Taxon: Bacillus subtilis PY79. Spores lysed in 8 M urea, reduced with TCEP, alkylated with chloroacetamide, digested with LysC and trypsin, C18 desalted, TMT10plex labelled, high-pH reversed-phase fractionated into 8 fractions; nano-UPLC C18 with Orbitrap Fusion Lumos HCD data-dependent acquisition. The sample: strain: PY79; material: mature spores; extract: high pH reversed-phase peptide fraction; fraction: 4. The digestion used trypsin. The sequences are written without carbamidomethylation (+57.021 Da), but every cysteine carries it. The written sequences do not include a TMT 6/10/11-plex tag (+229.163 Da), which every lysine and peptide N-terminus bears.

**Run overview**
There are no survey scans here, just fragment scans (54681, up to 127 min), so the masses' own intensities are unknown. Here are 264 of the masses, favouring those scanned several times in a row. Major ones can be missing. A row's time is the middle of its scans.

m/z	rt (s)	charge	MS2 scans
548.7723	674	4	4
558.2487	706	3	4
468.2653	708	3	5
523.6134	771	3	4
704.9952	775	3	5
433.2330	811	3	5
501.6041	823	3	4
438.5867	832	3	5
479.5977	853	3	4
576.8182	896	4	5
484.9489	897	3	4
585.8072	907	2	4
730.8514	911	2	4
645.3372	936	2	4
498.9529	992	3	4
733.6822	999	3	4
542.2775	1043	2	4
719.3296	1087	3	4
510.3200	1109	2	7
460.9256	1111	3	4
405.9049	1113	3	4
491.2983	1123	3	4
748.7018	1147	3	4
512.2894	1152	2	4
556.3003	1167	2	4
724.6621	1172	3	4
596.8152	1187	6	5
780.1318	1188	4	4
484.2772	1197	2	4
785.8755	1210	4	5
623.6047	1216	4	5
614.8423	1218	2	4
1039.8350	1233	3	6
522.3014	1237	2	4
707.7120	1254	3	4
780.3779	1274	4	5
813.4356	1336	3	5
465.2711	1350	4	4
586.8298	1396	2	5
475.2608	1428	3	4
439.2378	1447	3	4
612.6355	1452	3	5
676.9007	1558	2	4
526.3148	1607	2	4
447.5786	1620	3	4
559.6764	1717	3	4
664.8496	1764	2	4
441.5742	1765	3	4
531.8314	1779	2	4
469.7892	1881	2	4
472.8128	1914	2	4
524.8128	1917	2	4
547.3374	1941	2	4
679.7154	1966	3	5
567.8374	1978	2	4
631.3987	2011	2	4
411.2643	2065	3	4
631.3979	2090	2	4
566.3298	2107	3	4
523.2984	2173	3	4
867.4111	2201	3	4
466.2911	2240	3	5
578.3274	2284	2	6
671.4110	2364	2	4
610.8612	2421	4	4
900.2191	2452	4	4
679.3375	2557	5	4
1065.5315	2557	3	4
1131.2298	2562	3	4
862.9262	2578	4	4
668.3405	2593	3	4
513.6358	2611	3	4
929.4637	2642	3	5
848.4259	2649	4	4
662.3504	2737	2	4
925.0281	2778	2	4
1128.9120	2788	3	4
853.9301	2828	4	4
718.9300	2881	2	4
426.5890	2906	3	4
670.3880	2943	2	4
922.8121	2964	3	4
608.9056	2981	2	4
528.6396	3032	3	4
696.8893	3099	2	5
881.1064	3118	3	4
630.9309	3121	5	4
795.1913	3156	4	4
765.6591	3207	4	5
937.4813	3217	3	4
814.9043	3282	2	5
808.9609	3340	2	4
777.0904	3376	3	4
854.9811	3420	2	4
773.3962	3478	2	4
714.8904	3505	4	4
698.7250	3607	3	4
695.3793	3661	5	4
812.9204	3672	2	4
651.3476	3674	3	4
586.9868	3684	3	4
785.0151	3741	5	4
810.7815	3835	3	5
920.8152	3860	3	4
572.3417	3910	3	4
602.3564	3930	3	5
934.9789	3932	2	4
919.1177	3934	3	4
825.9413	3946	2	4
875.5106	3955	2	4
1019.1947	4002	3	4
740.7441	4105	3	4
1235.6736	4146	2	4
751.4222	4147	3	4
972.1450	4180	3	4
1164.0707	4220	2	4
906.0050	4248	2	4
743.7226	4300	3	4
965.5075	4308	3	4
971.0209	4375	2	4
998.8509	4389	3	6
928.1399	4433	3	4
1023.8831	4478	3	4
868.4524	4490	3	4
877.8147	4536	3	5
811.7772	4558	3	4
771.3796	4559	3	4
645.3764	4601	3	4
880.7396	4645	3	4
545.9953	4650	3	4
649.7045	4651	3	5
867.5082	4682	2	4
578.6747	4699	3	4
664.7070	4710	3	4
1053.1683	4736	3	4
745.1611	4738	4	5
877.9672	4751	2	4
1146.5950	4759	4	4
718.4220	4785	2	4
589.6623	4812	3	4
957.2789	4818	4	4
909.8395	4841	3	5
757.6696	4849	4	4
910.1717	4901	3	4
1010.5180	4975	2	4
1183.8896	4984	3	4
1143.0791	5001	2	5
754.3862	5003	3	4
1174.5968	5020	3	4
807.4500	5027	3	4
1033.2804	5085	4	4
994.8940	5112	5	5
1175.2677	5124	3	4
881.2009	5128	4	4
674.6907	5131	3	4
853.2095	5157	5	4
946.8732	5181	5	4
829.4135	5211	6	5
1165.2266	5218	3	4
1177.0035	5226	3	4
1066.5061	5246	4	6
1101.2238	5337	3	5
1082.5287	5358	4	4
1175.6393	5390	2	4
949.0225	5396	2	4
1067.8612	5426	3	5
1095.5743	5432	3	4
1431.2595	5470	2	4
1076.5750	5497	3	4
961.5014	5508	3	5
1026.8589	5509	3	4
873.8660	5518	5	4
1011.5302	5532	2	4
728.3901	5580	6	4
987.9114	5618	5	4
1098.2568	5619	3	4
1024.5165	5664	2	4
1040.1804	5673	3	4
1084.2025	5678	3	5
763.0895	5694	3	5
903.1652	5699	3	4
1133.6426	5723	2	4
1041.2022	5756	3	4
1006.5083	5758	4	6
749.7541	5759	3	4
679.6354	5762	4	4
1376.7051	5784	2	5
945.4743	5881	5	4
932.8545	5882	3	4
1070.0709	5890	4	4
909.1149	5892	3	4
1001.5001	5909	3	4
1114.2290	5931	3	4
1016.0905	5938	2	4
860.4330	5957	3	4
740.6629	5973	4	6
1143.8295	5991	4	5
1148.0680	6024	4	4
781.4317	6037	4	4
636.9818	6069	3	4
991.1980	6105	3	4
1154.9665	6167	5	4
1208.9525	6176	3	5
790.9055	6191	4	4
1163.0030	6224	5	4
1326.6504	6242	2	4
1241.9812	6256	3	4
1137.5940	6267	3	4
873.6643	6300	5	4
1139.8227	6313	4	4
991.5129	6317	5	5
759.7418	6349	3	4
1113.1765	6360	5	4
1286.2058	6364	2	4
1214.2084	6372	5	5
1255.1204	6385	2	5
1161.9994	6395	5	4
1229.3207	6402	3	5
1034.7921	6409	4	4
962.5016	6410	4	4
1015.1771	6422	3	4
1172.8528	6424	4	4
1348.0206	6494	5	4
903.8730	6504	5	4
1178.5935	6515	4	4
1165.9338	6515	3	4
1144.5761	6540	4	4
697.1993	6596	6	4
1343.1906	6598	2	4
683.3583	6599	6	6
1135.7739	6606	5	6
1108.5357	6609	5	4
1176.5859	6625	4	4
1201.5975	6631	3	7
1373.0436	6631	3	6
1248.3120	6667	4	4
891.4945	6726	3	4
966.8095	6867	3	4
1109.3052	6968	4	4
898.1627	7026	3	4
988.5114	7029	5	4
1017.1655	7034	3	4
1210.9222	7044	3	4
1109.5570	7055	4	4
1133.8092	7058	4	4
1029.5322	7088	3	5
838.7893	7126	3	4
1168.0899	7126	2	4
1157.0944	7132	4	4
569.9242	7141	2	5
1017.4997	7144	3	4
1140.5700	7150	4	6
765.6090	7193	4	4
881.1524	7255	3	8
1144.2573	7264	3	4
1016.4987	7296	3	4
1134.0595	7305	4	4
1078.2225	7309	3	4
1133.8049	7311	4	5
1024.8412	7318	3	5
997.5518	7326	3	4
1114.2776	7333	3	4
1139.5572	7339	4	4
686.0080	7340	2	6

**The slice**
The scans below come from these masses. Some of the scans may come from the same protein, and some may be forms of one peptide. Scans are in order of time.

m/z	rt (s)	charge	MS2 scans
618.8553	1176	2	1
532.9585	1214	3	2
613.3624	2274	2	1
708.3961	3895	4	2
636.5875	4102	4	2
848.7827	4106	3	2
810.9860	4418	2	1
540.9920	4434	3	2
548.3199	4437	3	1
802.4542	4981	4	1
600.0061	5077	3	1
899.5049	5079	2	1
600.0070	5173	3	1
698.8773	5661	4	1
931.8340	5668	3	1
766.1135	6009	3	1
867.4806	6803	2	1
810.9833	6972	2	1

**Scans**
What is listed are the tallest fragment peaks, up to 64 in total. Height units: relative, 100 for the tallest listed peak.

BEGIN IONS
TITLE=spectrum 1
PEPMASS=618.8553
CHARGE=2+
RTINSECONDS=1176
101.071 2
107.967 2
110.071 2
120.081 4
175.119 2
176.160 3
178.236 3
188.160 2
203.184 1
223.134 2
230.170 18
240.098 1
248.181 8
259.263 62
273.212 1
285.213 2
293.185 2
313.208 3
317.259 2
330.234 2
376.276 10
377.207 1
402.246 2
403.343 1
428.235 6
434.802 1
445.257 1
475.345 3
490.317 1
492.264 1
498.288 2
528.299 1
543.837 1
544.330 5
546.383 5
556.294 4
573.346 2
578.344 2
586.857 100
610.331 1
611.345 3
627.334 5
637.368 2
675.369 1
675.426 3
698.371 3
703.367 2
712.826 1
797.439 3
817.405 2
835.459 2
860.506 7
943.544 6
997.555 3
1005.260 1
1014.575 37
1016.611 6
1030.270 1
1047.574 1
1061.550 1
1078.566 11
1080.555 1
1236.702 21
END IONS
Putative peptide: M[+15.9949]GQEAVK
ID confidence: 90%
Not ruled out: -
Protein: 4-hydroxy-tetrahydrodipicolinate reductase (dapB, P42976)
Annotated peaks: 101.071 Q immonium | 230.170 cleaved tag | 376.276 y1 | 377.207 b1 | 402.246 y5++ | 475.345 y2 | 498.288 b3-CH4SO | 546.383 y3 | 586.857 prec-CH4SO++ | 627.334 b4-CH4SO | 675.426 y4 | 698.371 b5-CH4SO | 797.439 b6-CH4SO | 860.506 y6 | 1236.702 prec

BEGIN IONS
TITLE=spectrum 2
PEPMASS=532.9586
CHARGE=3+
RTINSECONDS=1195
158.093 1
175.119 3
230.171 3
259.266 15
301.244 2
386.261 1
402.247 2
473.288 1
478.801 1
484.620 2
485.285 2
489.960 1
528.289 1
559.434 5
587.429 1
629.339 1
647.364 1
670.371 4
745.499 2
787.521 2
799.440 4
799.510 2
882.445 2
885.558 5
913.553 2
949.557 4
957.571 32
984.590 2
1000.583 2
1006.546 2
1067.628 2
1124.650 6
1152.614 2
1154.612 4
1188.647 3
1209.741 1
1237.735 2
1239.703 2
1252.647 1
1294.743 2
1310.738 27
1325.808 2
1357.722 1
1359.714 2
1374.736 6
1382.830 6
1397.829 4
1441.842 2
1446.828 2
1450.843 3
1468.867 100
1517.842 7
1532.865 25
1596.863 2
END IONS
Putative peptide: KM[+15.9949]ENAM[+15.9949]GLGR
ID confidence: 90%
Not ruled out: -
Protein: Tryptophan--tRNA ligase (trpS, P21656)
Annotated peaks: 158.093 y1-NH3 | 175.119 y1 | 230.171 cleaved tag | 402.247 y4 | 485.285 y5-CH4SO | 559.434 a1 | 587.429 b1 | 799.510 b3-CH4SO | 913.553 b4-CH4SO | 984.590 b5-CH4SO | 1188.647 b7-CH4SO | 1252.647 b7 | 1596.863 prec

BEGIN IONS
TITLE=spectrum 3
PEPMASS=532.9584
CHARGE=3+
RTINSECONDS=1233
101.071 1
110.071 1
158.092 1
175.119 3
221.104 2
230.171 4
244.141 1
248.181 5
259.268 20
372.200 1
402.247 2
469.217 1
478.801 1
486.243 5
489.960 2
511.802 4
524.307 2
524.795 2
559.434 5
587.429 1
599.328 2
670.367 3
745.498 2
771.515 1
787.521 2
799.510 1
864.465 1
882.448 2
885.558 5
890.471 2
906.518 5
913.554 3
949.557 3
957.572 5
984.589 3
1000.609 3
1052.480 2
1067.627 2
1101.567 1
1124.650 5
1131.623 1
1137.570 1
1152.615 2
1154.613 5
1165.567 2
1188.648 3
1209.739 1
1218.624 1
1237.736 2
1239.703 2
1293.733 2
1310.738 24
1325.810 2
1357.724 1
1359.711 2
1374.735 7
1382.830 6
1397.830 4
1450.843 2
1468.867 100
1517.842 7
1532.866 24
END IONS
Same precursor as scan 2. The peaks in common include that scan's b1, y1 and y4.
Putative peptide: KM[+15.9949]ENAM[+15.9949]GLGR
ID confidence: 90%
Not ruled out: -
Protein: Tryptophan--tRNA ligase (trpS, P21656)
Annotated peaks: 158.092 y1-NH3 | 175.119 y1 | 230.171 cleaved tag | 402.247 y4 | 524.795 b5++ | 559.434 a1 | 587.429 b1 | 670.367 y7-CH4SO | 799.510 b3-CH4SO | 913.554 b4-CH4SO | 984.589 b5-CH4SO | 1131.623 b6-CH4SO | 1188.648 b7-CH4SO

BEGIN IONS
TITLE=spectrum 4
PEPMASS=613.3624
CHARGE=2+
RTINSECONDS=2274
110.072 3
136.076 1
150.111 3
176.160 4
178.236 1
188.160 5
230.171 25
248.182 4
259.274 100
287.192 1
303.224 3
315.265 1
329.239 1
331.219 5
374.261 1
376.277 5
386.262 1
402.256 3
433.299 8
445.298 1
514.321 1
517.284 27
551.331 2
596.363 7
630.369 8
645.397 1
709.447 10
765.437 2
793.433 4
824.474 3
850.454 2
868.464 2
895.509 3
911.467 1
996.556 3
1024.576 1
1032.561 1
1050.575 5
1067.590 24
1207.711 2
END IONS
Putative peptide: TADLYGK
ID confidence: 99%
Not ruled out: -
Protein: Homoserine kinase (thrB, P04948)
Annotated peaks: 136.076 Y immonium | 230.171 cleaved tag | 303.224 a1 | 331.219 b1 | 374.261 a2 | 376.277 y1 | 402.256 b2 | 433.299 y2 | 517.284 b3 | 596.363 y3 | 630.369 b4 | 709.447 y4 | 765.437 a5 | 793.433 b5 | 824.474 y5 | 850.454 b6 | 895.509 y6

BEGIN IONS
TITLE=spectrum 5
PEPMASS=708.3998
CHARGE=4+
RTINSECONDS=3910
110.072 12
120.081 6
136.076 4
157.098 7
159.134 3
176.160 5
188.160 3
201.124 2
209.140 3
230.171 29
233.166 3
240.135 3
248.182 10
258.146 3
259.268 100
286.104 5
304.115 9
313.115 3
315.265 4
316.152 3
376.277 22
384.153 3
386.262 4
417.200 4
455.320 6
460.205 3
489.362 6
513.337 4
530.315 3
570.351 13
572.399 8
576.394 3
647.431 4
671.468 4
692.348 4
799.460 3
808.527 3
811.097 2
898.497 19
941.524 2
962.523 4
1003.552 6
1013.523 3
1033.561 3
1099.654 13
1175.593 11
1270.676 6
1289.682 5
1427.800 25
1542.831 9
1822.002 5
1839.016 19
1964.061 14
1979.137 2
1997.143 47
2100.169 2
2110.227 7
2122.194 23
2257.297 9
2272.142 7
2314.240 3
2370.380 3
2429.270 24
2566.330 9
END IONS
Putative peptide: ATEAKRQEASDNVQQVQIK
ID confidence: 20%
Not ruled out: VPNADIDVVVVIPFYEVLTRDAR as its M+1 isotope 10%; other 70%
Annotated peaks (best match): 230.171 cleaved tag | 376.277 y1 | 489.362 y2

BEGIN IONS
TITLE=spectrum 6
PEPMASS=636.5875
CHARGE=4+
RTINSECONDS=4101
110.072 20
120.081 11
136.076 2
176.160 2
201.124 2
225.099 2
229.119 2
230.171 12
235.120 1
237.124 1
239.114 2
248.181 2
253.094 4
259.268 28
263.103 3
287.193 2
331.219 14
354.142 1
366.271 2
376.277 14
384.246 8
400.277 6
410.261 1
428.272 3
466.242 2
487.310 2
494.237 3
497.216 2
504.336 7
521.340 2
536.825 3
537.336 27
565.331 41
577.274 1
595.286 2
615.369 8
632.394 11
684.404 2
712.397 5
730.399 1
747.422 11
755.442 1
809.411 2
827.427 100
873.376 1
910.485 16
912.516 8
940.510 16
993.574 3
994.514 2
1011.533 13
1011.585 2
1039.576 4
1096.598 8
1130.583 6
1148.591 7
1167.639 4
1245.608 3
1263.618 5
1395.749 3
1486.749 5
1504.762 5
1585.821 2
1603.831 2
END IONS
Putative peptide: TPHFDLVGAIDHTYDQQK
ID confidence: 99%
Not ruled out: -
Protein: 4-hydroxy-tetrahydrodipicolinate reductase (dapB, P42976)
Annotated peaks: 110.072 H immonium | 120.081 F immonium | 136.076 Y immonium | 201.124 int(DL-CO) | 225.099 int(DH-CO) | 229.119 int(DL) | 230.171 cleaved tag | 235.120 int(PH) | 239.114 int(HT) | 253.094 int(DH) | 263.103 int(FD) | 331.219 b1 | 354.142 int(DHT) | 376.277 y1 | 400.277 a2 | 410.261 b2-H2O | 428.272 b2 | 487.310 y2-NH3 | 497.216 int(PHFD) | 504.336 y2 | 537.336 a3 | 565.331 b3 | 615.369 y3-NH3 | 632.394 y3 | 684.404 a4 | 712.397 b4 | 730.399 y4-NH3 | 747.422 y4 | 809.411 b5-H2O | 827.427 b5 | 910.485 y5 | 912.516 a6 | 940.510 b6 | 994.514 y6-NH3 | 1011.533 y6 | 1011.585 a7 | 1039.576 b7 | 1096.598 b8 | 1130.583 y7-H2O | 1148.591 y7 | 1167.639 b9 | 1245.608 y8-H2O | 1263.618 y8 | 1395.749 b11 | 1486.749 y11-H2O | 1504.762 y11 | 1585.821 y12-H2O | 1603.831 y12

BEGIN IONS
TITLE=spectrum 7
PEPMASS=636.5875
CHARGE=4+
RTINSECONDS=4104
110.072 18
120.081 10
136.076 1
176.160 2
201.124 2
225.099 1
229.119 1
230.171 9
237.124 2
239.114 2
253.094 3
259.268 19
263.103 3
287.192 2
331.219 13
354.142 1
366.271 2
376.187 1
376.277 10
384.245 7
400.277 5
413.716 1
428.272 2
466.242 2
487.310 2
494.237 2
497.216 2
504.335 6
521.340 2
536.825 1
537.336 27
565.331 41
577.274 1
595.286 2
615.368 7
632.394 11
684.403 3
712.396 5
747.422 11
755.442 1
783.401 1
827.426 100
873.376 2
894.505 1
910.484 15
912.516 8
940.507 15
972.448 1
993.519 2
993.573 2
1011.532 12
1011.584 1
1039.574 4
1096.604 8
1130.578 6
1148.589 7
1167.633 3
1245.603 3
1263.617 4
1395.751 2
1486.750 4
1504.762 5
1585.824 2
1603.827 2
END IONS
Same precursor as scan 6 and at about the same time. The peaks in common include that scan's y3, y4, y5, y6, y7, y8, y11 and y12.
Putative peptide: TPHFDLVGAIDHTYDQQK
ID confidence: 99%
Not ruled out: -
Protein: 4-hydroxy-tetrahydrodipicolinate reductase (dapB, P42976)
Annotated peaks: 110.072 H immonium | 120.081 F immonium | 136.076 Y immonium | 201.124 int(DL-CO) | 225.099 int(DH-CO) | 229.119 int(DL) | 230.171 cleaved tag | 239.114 int(HT) | 253.094 int(DH) | 263.103 int(FD) | 331.219 b1 | 354.142 int(DHT) | 376.187 int(FDL) | 376.277 y1 | 400.277 a2 | 428.272 b2 | 487.310 y2-NH3 | 497.216 int(PHFD) | 504.335 y2 | 537.336 a3 | 565.331 b3 | 615.368 y3-NH3 | 632.394 y3 | 684.403 a4 | 712.396 b4 | 747.422 y4 | 827.426 b5 | 910.484 y5 | 912.516 a6 | 940.507 b6 | 993.519 y6-H2O | 1011.532 y6 | 1011.584 a7 | 1039.574 b7 | 1096.604 b8 | 1130.578 y7-H2O | 1148.589 y7 | 1167.633 b9 | 1245.603 y8-H2O | 1263.617 y8 | 1395.751 b11 | 1486.750 y11-H2O | 1504.762 y11 | 1585.824 y12-H2O | 1603.827 y12

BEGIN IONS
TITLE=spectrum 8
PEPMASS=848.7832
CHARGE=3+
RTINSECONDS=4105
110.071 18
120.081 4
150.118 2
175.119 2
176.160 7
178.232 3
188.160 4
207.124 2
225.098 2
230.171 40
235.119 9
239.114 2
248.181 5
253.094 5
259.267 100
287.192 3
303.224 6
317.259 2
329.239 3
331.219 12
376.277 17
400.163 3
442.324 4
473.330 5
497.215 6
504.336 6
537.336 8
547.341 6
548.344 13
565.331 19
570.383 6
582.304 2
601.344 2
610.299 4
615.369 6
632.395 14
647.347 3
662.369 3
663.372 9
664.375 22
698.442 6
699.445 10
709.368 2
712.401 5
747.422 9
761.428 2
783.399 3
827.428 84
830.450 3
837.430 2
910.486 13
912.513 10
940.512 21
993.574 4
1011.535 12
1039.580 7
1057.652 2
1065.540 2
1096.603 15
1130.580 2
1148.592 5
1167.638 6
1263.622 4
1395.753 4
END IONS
Putative peptide: TPHFDLVGAIDHTYDQQK as its M+1 isotope
ID confidence: 99%
Not ruled out: -
Protein: 4-hydroxy-tetrahydrodipicolinate reductase (dapB, P42976)
Annotated peaks: 110.071 H immonium | 120.081 F immonium | 207.124 int(PH-CO) | 225.098 int(DH-CO) | 230.171 cleaved tag | 235.119 int(PH) | 239.114 int(HT) | 253.094 int(DH) | 303.224 a1 | 331.219 b1 | 376.277 y1 | 400.163 int(HFD) | 497.215 int(PHFD) | 504.336 y2 | 537.336 a3 | 565.331 b3 | 610.299 int(PHFDL) | 615.369 y3-NH3 | 632.395 y3 | 709.368 int(PHFDLV) | 712.401 b4 | 747.422 y4 | 827.428 b5 | 910.486 y5 | 912.513 a6 | 940.512 b6 | 1011.535 y6 | 1039.580 b7 | 1096.603 b8 | 1130.580 y7-H2O | 1148.592 y7 | 1167.638 b9 | 1263.622 y8 | 1395.753 b11

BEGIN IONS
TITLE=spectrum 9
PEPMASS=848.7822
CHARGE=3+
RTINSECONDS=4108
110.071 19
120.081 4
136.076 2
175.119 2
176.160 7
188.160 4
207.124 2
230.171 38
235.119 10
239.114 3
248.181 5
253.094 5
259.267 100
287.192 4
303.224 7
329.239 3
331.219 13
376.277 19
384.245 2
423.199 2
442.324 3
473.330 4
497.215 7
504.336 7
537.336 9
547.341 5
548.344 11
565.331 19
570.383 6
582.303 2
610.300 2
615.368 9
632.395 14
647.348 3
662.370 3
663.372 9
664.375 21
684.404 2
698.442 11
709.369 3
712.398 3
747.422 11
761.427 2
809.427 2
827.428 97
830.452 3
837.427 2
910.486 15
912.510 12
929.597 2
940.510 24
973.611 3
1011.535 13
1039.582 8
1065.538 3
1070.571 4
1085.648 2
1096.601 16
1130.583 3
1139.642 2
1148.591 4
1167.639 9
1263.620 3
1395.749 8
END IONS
Putative peptide: TPHFDLVGAIDHTYDQQK as its M+1 isotope
ID confidence: 99%
Not ruled out: -
Protein: 4-hydroxy-tetrahydrodipicolinate reductase (dapB, P42976)
Annotated peaks: 110.071 H immonium | 120.081 F immonium | 136.076 Y immonium | 207.124 int(PH-CO) | 230.171 cleaved tag | 235.119 int(PH) | 239.114 int(HT) | 253.094 int(DH) | 303.224 a1 | 331.219 b1 | 376.277 y1 | 497.215 int(PHFD) | 504.336 y2 | 537.336 a3 | 565.331 b3 | 610.300 int(PHFDL) | 615.368 y3-NH3 | 632.395 y3 | 684.404 a4 | 709.369 int(PHFDLV) | 712.398 b4 | 747.422 y4 | 827.428 b5 | 910.486 y5 | 940.510 b6 | 1011.535 y6 | 1039.582 b7 | 1096.601 b8 | 1130.583 y7-H2O | 1139.642 a9 | 1148.591 y7 | 1167.639 b9 | 1263.620 y8 | 1395.749 b11

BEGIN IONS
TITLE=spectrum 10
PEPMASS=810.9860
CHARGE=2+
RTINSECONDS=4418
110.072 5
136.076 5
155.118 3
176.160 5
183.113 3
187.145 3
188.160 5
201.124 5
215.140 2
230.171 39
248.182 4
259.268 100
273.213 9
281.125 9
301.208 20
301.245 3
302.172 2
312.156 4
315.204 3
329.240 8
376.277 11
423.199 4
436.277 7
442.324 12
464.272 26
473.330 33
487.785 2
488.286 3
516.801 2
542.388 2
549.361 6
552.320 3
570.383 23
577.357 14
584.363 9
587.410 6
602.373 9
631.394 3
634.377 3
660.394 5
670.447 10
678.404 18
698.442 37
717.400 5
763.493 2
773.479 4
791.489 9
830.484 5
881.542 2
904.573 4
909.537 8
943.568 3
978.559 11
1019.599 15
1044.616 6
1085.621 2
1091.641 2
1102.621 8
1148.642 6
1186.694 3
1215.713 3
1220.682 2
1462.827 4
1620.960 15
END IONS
Putative peptide: AYITLLDEPK
ID confidence: 99%
Not ruled out: -
Protein: Tryptophan--tRNA ligase (trpS, P21656)
Annotated peaks: 136.076 Y immonium | 230.171 cleaved tag | 273.213 a1 | 301.208 b1 | 376.277 y1 | 436.277 a2 | 464.272 b2 | 473.330 y2 | 549.361 a3 | 577.357 b3 | 584.363 y3-H2O | 602.373 y3 | 660.394 b4-H2O | 678.404 b4 | 717.400 y4 | 763.493 a5 | 773.479 b5-H2O | 791.489 b5 | 830.484 y5 | 904.573 b6 | 943.568 y6 | 1019.599 b7 | 1044.616 y7 | 1148.642 b8 | 1620.960 prec

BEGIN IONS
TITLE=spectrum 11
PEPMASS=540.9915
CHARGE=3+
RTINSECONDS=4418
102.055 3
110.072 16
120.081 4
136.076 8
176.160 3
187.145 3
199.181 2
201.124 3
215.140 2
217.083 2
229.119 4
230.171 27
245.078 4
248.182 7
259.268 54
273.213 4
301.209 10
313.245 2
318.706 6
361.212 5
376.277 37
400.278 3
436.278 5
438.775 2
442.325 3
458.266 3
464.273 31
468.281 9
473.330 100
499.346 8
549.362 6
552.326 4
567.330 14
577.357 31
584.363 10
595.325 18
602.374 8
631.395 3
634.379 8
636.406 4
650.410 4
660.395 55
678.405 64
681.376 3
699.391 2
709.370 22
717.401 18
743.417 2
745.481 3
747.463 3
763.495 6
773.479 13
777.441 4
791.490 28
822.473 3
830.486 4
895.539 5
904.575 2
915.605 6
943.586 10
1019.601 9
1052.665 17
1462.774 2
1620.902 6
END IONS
Same neutral mass as scan 10, in a different charge state and at about the same time. The peaks in common include scan 10's b5, b6, b7, y1, y2, y3, y4 and y5.
Putative peptide: AYITLLDEPK
ID confidence: 99%
Not ruled out: -
Protein: Tryptophan--tRNA ligase (trpS, P21656)
Annotated peaks: 102.055 E immonium | 136.076 Y immonium | 187.145 int(IT-CO) | 201.124 int(LD-CO) | 215.140 int(IT) | 217.083 int(DE-CO) | 229.119 int(LD) | 230.171 cleaved tag | 245.078 int(DE) | 273.213 a1 | 301.209 b1 | 376.277 y1 | 436.278 a2 | 464.273 b2 | 473.330 y2 | 549.362 a3 | 577.357 b3 | 584.363 y3-H2O | 602.374 y3 | 650.410 a4 | 660.395 b4-H2O | 678.405 b4 | 699.391 y4-H2O | 717.401 y4 | 763.495 a5 | 773.479 b5-H2O | 791.490 b5 | 830.486 y5 | 904.575 b6 | 1019.601 b7

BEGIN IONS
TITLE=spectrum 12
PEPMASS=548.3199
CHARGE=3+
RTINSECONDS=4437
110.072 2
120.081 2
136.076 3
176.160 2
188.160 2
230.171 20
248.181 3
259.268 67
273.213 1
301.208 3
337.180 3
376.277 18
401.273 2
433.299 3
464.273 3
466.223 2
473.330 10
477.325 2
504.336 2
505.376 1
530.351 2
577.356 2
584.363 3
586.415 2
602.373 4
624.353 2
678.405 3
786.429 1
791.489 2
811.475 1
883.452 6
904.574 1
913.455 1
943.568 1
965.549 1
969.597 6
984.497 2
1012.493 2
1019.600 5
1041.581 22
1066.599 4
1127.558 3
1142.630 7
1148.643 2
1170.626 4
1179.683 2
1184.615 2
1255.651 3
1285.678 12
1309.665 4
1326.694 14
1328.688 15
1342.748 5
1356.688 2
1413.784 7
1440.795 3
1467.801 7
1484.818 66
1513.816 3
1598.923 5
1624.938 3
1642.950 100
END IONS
Against scan 10, this peptide measures about 21.98 Da heavier. Recurring here: that scan's b2, b3, b4, b5, b6, y1, y2 and y3. Moved by the same mass: that scan's b7 to 1041.581, b8 to 1170.626, y6 to 965.549, y7 to 1066.599.
Putative peptide: AYITLLDEPK + a sodium ion in place of a proton (+21.982 Da) (site open)
ID confidence: 90%
Not ruled out: -
Protein: Tryptophan--tRNA ligase (trpS, P21656)
Annotated peaks: 136.076 Y immonium | 230.171 cleaved tag | 273.213 a1 | 301.208 b1 | 376.277 y1 | 464.273 b2 | 473.330 y2 | 577.356 b3 | 584.363 y3-H2O | 602.373 y3 | 678.405 b4 | 791.489 b5 | 904.574 b6 | 965.549 y6 | 1041.581 b7 | 1066.599 y7 | 1142.630 a8 | 1170.626 b8 | 1179.683 y8 | 1342.748 y9 | 1642.950 prec

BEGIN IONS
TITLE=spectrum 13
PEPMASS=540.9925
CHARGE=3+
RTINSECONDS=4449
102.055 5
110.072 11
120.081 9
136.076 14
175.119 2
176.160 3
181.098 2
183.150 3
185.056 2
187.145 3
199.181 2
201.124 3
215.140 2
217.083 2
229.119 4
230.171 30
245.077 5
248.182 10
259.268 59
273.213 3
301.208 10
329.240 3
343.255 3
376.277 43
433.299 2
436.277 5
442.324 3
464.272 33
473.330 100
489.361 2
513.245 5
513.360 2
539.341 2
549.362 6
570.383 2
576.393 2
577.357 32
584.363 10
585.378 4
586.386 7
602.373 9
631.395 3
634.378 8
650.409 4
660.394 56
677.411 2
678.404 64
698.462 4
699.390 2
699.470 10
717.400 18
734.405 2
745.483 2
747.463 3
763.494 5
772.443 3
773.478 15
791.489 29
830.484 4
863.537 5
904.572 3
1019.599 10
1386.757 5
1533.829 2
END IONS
The same neutral mass as scan 10, at another charge. The peaks in common include scan 10's b5, b6, b7, y1, y2, y3, y4 and y5.
Putative peptide: AYITLLDEPK
ID confidence: 99%
Not ruled out: -
Protein: Tryptophan--tRNA ligase (trpS, P21656)
Annotated peaks: 102.055 E immonium | 136.076 Y immonium | 187.145 int(IT-CO) | 201.124 int(LD-CO) | 215.140 int(IT) | 217.083 int(DE-CO) | 229.119 int(LD) | 230.171 cleaved tag | 245.077 int(DE) | 273.213 a1 | 301.208 b1 | 376.277 y1 | 436.277 a2 | 464.272 b2 | 473.330 y2 | 549.362 a3 | 577.357 b3 | 584.363 y3-H2O | 602.373 y3 | 650.409 a4 | 660.394 b4-H2O | 678.404 b4 | 699.390 y4-H2O | 717.400 y4 | 763.494 a5 | 773.478 b5-H2O | 791.489 b5 | 830.484 y5 | 904.572 b6 | 1019.599 b7

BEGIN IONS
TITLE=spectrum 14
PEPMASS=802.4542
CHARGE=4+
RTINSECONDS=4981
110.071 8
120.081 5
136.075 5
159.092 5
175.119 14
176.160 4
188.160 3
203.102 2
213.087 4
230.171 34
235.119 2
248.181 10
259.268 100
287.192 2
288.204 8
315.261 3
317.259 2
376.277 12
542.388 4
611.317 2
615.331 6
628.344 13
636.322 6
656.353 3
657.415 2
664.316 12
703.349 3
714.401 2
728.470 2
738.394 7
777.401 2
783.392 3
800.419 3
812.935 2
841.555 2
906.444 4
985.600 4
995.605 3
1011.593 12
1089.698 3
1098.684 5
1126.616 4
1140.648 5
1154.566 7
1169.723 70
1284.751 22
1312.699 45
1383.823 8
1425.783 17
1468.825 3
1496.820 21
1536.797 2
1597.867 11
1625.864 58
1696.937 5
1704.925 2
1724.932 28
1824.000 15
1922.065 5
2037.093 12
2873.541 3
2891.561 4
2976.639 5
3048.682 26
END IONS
Putative peptide: GYGEFKGDLAEVVVN[+0.9840]ALKPIQDR
ID confidence: 99%
Not ruled out: -
Protein: Tryptophan--tRNA ligase (trpS, P21656)
Annotated peaks: 120.081 F immonium | 136.075 Y immonium | 175.119 y1 | 230.171 cleaved tag | 287.192 b1 | 542.388 int(ALK) | 611.317 y5-NH3 | 628.344 y5 | 636.322 b4 | 657.415 int(N[+0.9840]ALK) | 783.392 b5 | 985.600 y6 | 1098.684 y7 | 1140.648 b6 | 1169.723 y8 | 1284.751 y9 | 1312.699 b8 | 1383.823 y10 | 1425.783 b9 | 1468.825 a10 | 1496.820 b10 | 1597.867 a11 | 1625.864 b11 | 1696.937 a12 | 1724.932 b12 | 1824.000 b13

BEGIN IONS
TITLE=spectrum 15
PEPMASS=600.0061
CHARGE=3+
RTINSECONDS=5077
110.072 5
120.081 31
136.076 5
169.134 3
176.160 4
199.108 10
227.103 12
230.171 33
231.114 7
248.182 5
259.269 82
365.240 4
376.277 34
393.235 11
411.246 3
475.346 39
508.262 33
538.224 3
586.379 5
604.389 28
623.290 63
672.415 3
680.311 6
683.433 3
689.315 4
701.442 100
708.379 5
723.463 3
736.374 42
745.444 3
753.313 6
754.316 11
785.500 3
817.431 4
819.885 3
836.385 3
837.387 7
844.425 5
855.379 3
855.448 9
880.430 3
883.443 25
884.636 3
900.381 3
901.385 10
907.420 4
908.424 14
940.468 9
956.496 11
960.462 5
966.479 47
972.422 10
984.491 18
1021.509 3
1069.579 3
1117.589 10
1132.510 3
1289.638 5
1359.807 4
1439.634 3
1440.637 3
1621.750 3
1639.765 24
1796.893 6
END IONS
Putative peptide: YN[+0.9840]DIFTIPEVK
ID confidence: 99%
Not ruled out: -
Protein: Tryptophan--tRNA ligase (trpS, P21656)
Annotated peaks: 120.081 F immonium | 136.076 Y immonium | 199.108 int(PE-CO) | 227.103 int(PE) | 230.171 cleaved tag | 365.240 a1 | 376.277 y1 | 393.235 b1 | 475.346 y2 | 508.262 b2 | 586.379 y3-H2O | 604.389 y3 | 623.290 b3 | 683.433 y4-H2O | 701.442 y4 | 708.379 a4 | 736.374 b4 | 855.448 a5 | 883.443 b5 | 956.496 a6 | 966.479 b6-H2O | 984.491 b6

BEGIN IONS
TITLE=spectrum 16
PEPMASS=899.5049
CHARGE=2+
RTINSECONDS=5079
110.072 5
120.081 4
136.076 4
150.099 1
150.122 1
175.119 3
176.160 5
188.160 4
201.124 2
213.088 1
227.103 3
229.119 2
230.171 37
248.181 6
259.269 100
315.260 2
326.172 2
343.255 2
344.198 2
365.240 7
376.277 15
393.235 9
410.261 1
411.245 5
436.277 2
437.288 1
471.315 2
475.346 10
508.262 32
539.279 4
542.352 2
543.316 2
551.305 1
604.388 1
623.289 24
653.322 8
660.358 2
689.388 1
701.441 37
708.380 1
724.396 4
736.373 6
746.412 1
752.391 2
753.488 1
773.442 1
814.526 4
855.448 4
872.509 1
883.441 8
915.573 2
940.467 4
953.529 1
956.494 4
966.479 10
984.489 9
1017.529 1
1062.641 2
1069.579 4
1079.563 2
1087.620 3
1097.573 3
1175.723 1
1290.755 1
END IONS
The same neutral mass as scan 15, in a different charge state and at about the same time. Shared peaks include that scan's b3, b4, b5, b6, y1, y2, y3 and y4.
Putative peptide: YN[+0.9840]DIFTIPEVK
ID confidence: 99%
Not ruled out: -
Protein: Tryptophan--tRNA ligase (trpS, P21656)
Annotated peaks: 120.081 F immonium | 136.076 Y immonium | 201.124 int(DI-CO) | 227.103 int(PE) | 229.119 int(DI) | 230.171 cleaved tag | 326.172 int(PEV) | 365.240 a1 | 376.277 y1 | 393.235 b1 | 475.346 y2 | 508.262 b2 | 604.388 y3 | 623.289 b3 | 701.441 y4 | 708.380 a4 | 736.373 b4 | 814.526 y5 | 855.448 a5 | 883.441 b5 | 915.573 y6 | 956.494 a6 | 966.479 b6-H2O | 984.489 b6 | 1062.641 y7 | 1069.579 a7 | 1079.563 b7-H2O | 1097.573 b7 | 1175.723 y8 | 1290.755 y9

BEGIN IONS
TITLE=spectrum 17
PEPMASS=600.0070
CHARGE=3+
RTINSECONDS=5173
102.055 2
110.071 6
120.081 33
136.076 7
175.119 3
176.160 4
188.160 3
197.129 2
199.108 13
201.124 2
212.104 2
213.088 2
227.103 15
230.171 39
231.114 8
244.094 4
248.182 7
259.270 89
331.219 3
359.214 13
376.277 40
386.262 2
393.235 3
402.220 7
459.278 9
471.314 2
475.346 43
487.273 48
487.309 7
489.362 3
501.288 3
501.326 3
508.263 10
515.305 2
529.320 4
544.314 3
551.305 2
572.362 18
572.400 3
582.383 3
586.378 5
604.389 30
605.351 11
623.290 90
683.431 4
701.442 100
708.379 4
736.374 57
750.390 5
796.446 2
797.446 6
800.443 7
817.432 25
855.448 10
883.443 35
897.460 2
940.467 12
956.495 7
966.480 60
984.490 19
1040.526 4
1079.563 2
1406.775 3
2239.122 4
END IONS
The same precursor as scan 15, but 2 min later. Shared peaks include scan 15's b3, b4, b5, b6, y1, y2, y3 and y4.
Putative peptide: YN[+0.9840]DIFTIPEVK
ID confidence: 99%
Not ruled out: -
Protein: Tryptophan--tRNA ligase (trpS, P21656)
Annotated peaks: 102.055 E immonium | 120.081 F immonium | 136.076 Y immonium | 199.108 int(PE-CO) | 227.103 int(PE) | 230.171 cleaved tag | 376.277 y1 | 393.235 b1 | 475.346 y2 | 508.263 b2 | 586.378 y3-H2O | 604.389 y3 | 623.290 b3 | 683.431 y4-H2O | 701.442 y4 | 708.379 a4 | 736.374 b4 | 855.448 a5 | 883.443 b5 | 956.495 a6 | 966.480 b6-H2O | 984.490 b6 | 1079.563 b7-H2O

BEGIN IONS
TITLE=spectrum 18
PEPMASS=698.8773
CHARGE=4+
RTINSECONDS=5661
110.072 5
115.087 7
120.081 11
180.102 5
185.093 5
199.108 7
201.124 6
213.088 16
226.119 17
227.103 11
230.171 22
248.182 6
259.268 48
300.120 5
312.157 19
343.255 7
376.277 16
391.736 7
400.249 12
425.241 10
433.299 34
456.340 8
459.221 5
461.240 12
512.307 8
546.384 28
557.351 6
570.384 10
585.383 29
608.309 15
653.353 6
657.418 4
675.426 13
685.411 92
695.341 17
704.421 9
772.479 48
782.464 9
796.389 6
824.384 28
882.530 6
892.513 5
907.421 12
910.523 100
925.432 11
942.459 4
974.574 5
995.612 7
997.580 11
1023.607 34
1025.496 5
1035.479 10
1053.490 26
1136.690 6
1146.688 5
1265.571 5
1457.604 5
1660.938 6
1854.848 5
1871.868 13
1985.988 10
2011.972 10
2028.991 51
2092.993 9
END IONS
Putative peptide: ACFSETQPDVLIDLTTPEIGK
ID confidence: 99%
Not ruled out: -
Protein: a variant or close relative of 4-hydroxy-tetrahydrodipicolinate reductase (dapB, P42976)
Annotated peaks: 120.081 F immonium | 230.171 cleaved tag | 312.157 int(PDV) | 376.277 y1 | 425.241 int(PDVL) | 433.299 y2 | 461.240 b2 | 546.384 y3 | 608.309 b3 | 653.353 int(PDVLID) | 657.418 y4-H2O | 675.426 y4 | 695.341 b4 | 772.479 y5 | 796.389 a5 | 824.384 b5 | 907.421 b6-H2O | 925.432 b6 | 974.574 y7 | 1025.496 a7 | 1035.479 b7-H2O | 1053.490 b7 | 1265.571 b9

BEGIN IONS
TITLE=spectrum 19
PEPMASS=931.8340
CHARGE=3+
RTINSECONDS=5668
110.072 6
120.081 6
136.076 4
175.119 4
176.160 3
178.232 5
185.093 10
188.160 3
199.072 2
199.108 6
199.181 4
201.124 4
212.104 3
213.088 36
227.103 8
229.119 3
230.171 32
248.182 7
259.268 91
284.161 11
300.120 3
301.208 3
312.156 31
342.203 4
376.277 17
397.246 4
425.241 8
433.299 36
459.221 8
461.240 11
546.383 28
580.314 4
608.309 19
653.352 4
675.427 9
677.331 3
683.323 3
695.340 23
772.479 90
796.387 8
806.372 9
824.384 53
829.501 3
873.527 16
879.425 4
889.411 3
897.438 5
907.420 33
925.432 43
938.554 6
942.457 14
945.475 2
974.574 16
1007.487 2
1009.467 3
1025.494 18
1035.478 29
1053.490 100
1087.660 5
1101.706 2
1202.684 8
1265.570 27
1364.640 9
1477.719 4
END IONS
Putative peptide: ACFSETQPDVLIDLTTPEIGK as its M+1 isotope
ID confidence: 99%
Not ruled out: -
Protein: a variant or close relative of 4-hydroxy-tetrahydrodipicolinate reductase (dapB, P42976)
Annotated peaks: 120.081 F immonium | 185.093 int(PD-CO) | 199.108 int(TP) | 201.124 int(ID-CO) | 213.088 int(PD) | 227.103 int(PE) | 229.119 int(ID) | 230.171 cleaved tag | 301.208 b1 | 312.156 int(PDV) | 342.203 int(LID) | 376.277 y1 | 425.241 int(PDVL) | 433.299 y2 | 461.240 b2 | 546.383 y3 | 580.314 a3 | 608.309 b3 | 653.352 int(PDVLID) | 675.427 y4 | 677.331 b4-H2O | 695.340 b4 | 772.479 y5 | 796.387 a5 | 806.372 b5-H2O | 824.384 b5 | 873.527 y6 | 897.438 a6 | 907.420 b6-H2O | 925.432 b6 | 974.574 y7 | 1025.494 a7 | 1035.478 b7-H2O | 1053.490 b7 | 1087.660 y8 | 1202.684 y9 | 1265.570 b9 | 1364.640 b10 | 1477.719 b11

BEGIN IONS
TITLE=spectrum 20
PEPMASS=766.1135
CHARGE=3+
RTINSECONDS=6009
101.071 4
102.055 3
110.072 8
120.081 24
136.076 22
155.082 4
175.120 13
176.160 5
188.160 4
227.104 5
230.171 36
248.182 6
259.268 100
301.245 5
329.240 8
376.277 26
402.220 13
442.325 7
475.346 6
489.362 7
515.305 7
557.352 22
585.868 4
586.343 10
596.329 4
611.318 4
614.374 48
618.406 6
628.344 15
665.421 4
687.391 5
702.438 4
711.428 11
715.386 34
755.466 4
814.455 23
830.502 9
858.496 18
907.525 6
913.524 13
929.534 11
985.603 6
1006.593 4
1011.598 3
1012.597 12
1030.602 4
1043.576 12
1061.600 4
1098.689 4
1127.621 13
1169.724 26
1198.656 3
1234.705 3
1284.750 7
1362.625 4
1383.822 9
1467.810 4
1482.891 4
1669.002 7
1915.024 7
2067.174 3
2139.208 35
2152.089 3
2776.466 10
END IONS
Relative to scan 14, the neutral mass is about 910.47 Da lighter. Recurring here: that scan's y1, y5, y6, y7, y8, y9 and y10. Moved by the same mass: scan 14's b8 to 402.220 (b2 here), b9 to 515.305 (b3 here), b10 to 586.343 (b4 here), b11 to 715.386 (b5 here), b12 to 814.455 (b6 here).
Putative peptide: GDLAEVVVN[+0.9840]ALKPIQDR
ID confidence: 99%
Not ruled out: -
Protein: Tryptophan--tRNA ligase (trpS, P21656)
Annotated peaks: 101.071 Q immonium | 102.055 E immonium | 175.120 y1 | 230.171 cleaved tag | 402.220 b2 | 515.305 b3 | 586.343 b4 | 611.318 y5-NH3 | 628.344 y5 | 687.391 a5 | 715.386 b5 | 814.455 b6 | 913.524 b7 | 985.603 y6 | 1012.597 b8 | 1098.689 y7 | 1127.621 b9 | 1169.724 y8 | 1198.656 b10 | 1284.750 y9 | 1383.822 y10 | 1482.891 y11 | 1669.002 b12

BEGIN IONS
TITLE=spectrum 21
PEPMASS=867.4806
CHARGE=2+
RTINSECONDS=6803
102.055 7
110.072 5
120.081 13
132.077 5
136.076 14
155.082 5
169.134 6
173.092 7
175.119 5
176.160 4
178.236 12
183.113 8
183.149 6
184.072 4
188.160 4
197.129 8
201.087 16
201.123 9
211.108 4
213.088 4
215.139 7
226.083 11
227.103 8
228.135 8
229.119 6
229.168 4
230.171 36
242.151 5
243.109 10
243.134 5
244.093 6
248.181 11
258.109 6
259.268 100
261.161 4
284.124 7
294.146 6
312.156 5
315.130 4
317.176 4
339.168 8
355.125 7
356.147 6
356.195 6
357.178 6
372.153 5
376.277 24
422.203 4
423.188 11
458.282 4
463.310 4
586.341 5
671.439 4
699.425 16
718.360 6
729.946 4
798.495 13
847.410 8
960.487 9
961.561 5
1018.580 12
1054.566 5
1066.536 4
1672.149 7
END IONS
Putative peptide: IDQLVYGLENIID
ID confidence: 90%
Not ruled out: -
Protein: 4-hydroxy-tetrahydrodipicolinate reductase (dapB, P42976)
Annotated peaks: 102.055 E immonium | 136.076 Y immonium | 229.119 y2-H2O | 230.171 cleaved tag | 458.282 b2 | 586.341 b3 | 699.425 b4 | 798.495 b5 | 961.561 b6 | 1018.580 b7

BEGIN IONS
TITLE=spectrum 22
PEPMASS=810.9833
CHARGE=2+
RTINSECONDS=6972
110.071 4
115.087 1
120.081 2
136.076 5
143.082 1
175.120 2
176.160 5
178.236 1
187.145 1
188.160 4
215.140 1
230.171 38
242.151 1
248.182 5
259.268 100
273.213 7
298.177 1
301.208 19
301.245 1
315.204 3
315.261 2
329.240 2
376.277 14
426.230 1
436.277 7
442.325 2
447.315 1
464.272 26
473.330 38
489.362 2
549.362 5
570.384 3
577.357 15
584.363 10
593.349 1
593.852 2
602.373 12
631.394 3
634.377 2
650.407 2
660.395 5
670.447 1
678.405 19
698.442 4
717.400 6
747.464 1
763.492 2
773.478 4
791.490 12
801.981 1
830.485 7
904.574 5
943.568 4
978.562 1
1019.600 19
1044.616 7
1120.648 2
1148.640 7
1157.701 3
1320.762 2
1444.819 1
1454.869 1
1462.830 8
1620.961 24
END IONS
The same neutral mass as scan 11, in a different charge state, but 43 min later. Recurring here: that scan's b5, b6, b7, y1, y2, y3, y4 and y5.
Putative peptide: AYITLLDEPK
ID confidence: 99%
Not ruled out: -
Protein: Tryptophan--tRNA ligase (trpS, P21656)
Annotated peaks: 136.076 Y immonium | 187.145 int(IT-CO) | 215.140 int(IT) | 230.171 cleaved tag | 273.213 a1 | 301.208 b1 | 376.277 y1 | 436.277 a2 | 464.272 b2 | 473.330 y2 | 549.362 a3 | 577.357 b3 | 584.363 y3-H2O | 602.373 y3 | 650.407 a4 | 660.395 b4-H2O | 678.405 b4 | 717.400 y4 | 763.492 a5 | 773.478 b5-H2O | 791.490 b5 | 801.981 prec-H2O++ | 830.485 y5 | 904.574 b6 | 943.568 y6 | 1019.600 b7 | 1044.616 y7 | 1120.648 a8 | 1148.640 b8 | 1157.701 y8 | 1320.762 y9 | 1620.961 prec

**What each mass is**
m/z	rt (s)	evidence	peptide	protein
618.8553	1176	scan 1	M[+15.9949]GQEAVK	dapB
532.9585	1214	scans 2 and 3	KM[+15.9949]ENAM[+15.9949]GLGR	trpS
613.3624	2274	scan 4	TADLYGK	thrB
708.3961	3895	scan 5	ATEAKRQEASDNVQQVQIK (only a guess)	-
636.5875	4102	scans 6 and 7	TPHFDLVGAIDHTYDQQK	dapB
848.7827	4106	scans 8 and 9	TPHFDLVGAIDHTYDQQK as its M+1 isotope	dapB
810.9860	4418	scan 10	AYITLLDEPK	trpS
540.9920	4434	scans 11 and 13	AYITLLDEPK	trpS
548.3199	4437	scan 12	AYITLLDEPK + a sodium ion in place of a proton (+21.982 Da) (site open)	trpS
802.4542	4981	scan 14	GYGEFKGDLAEVVVN[+0.9840]ALKPIQDR	trpS
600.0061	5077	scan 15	YN[+0.9840]DIFTIPEVK	trpS
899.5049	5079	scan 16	YN[+0.9840]DIFTIPEVK	trpS
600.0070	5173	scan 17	YN[+0.9840]DIFTIPEVK	trpS
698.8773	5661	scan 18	ACFSETQPDVLIDLTTPEIGK	a variant or close relative of dapB
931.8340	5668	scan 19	ACFSETQPDVLIDLTTPEIGK as its M+1 isotope	a variant or close relative of dapB
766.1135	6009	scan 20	GDLAEVVVN[+0.9840]ALKPIQDR	trpS
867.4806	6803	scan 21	IDQLVYGLENIID	dapB
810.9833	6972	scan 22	AYITLLDEPK	trpS

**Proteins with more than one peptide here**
- Scans 1, 6, 7, 8, 9, 18, 19 and 21: 4 peptides of 4-hydroxy-tetrahydrodipicolinate reductase (dapB, P42976) or of its close relatives.
- Scans 2, 3, 10, 11, 12, 13, 14, 15, 16, 17, 20 and 22: 5 peptides of Tryptophan--tRNA ligase (trpS, P21656). These scans cover residues 166-176, 203-212, 265-287 and 318-327 of its 330 residues.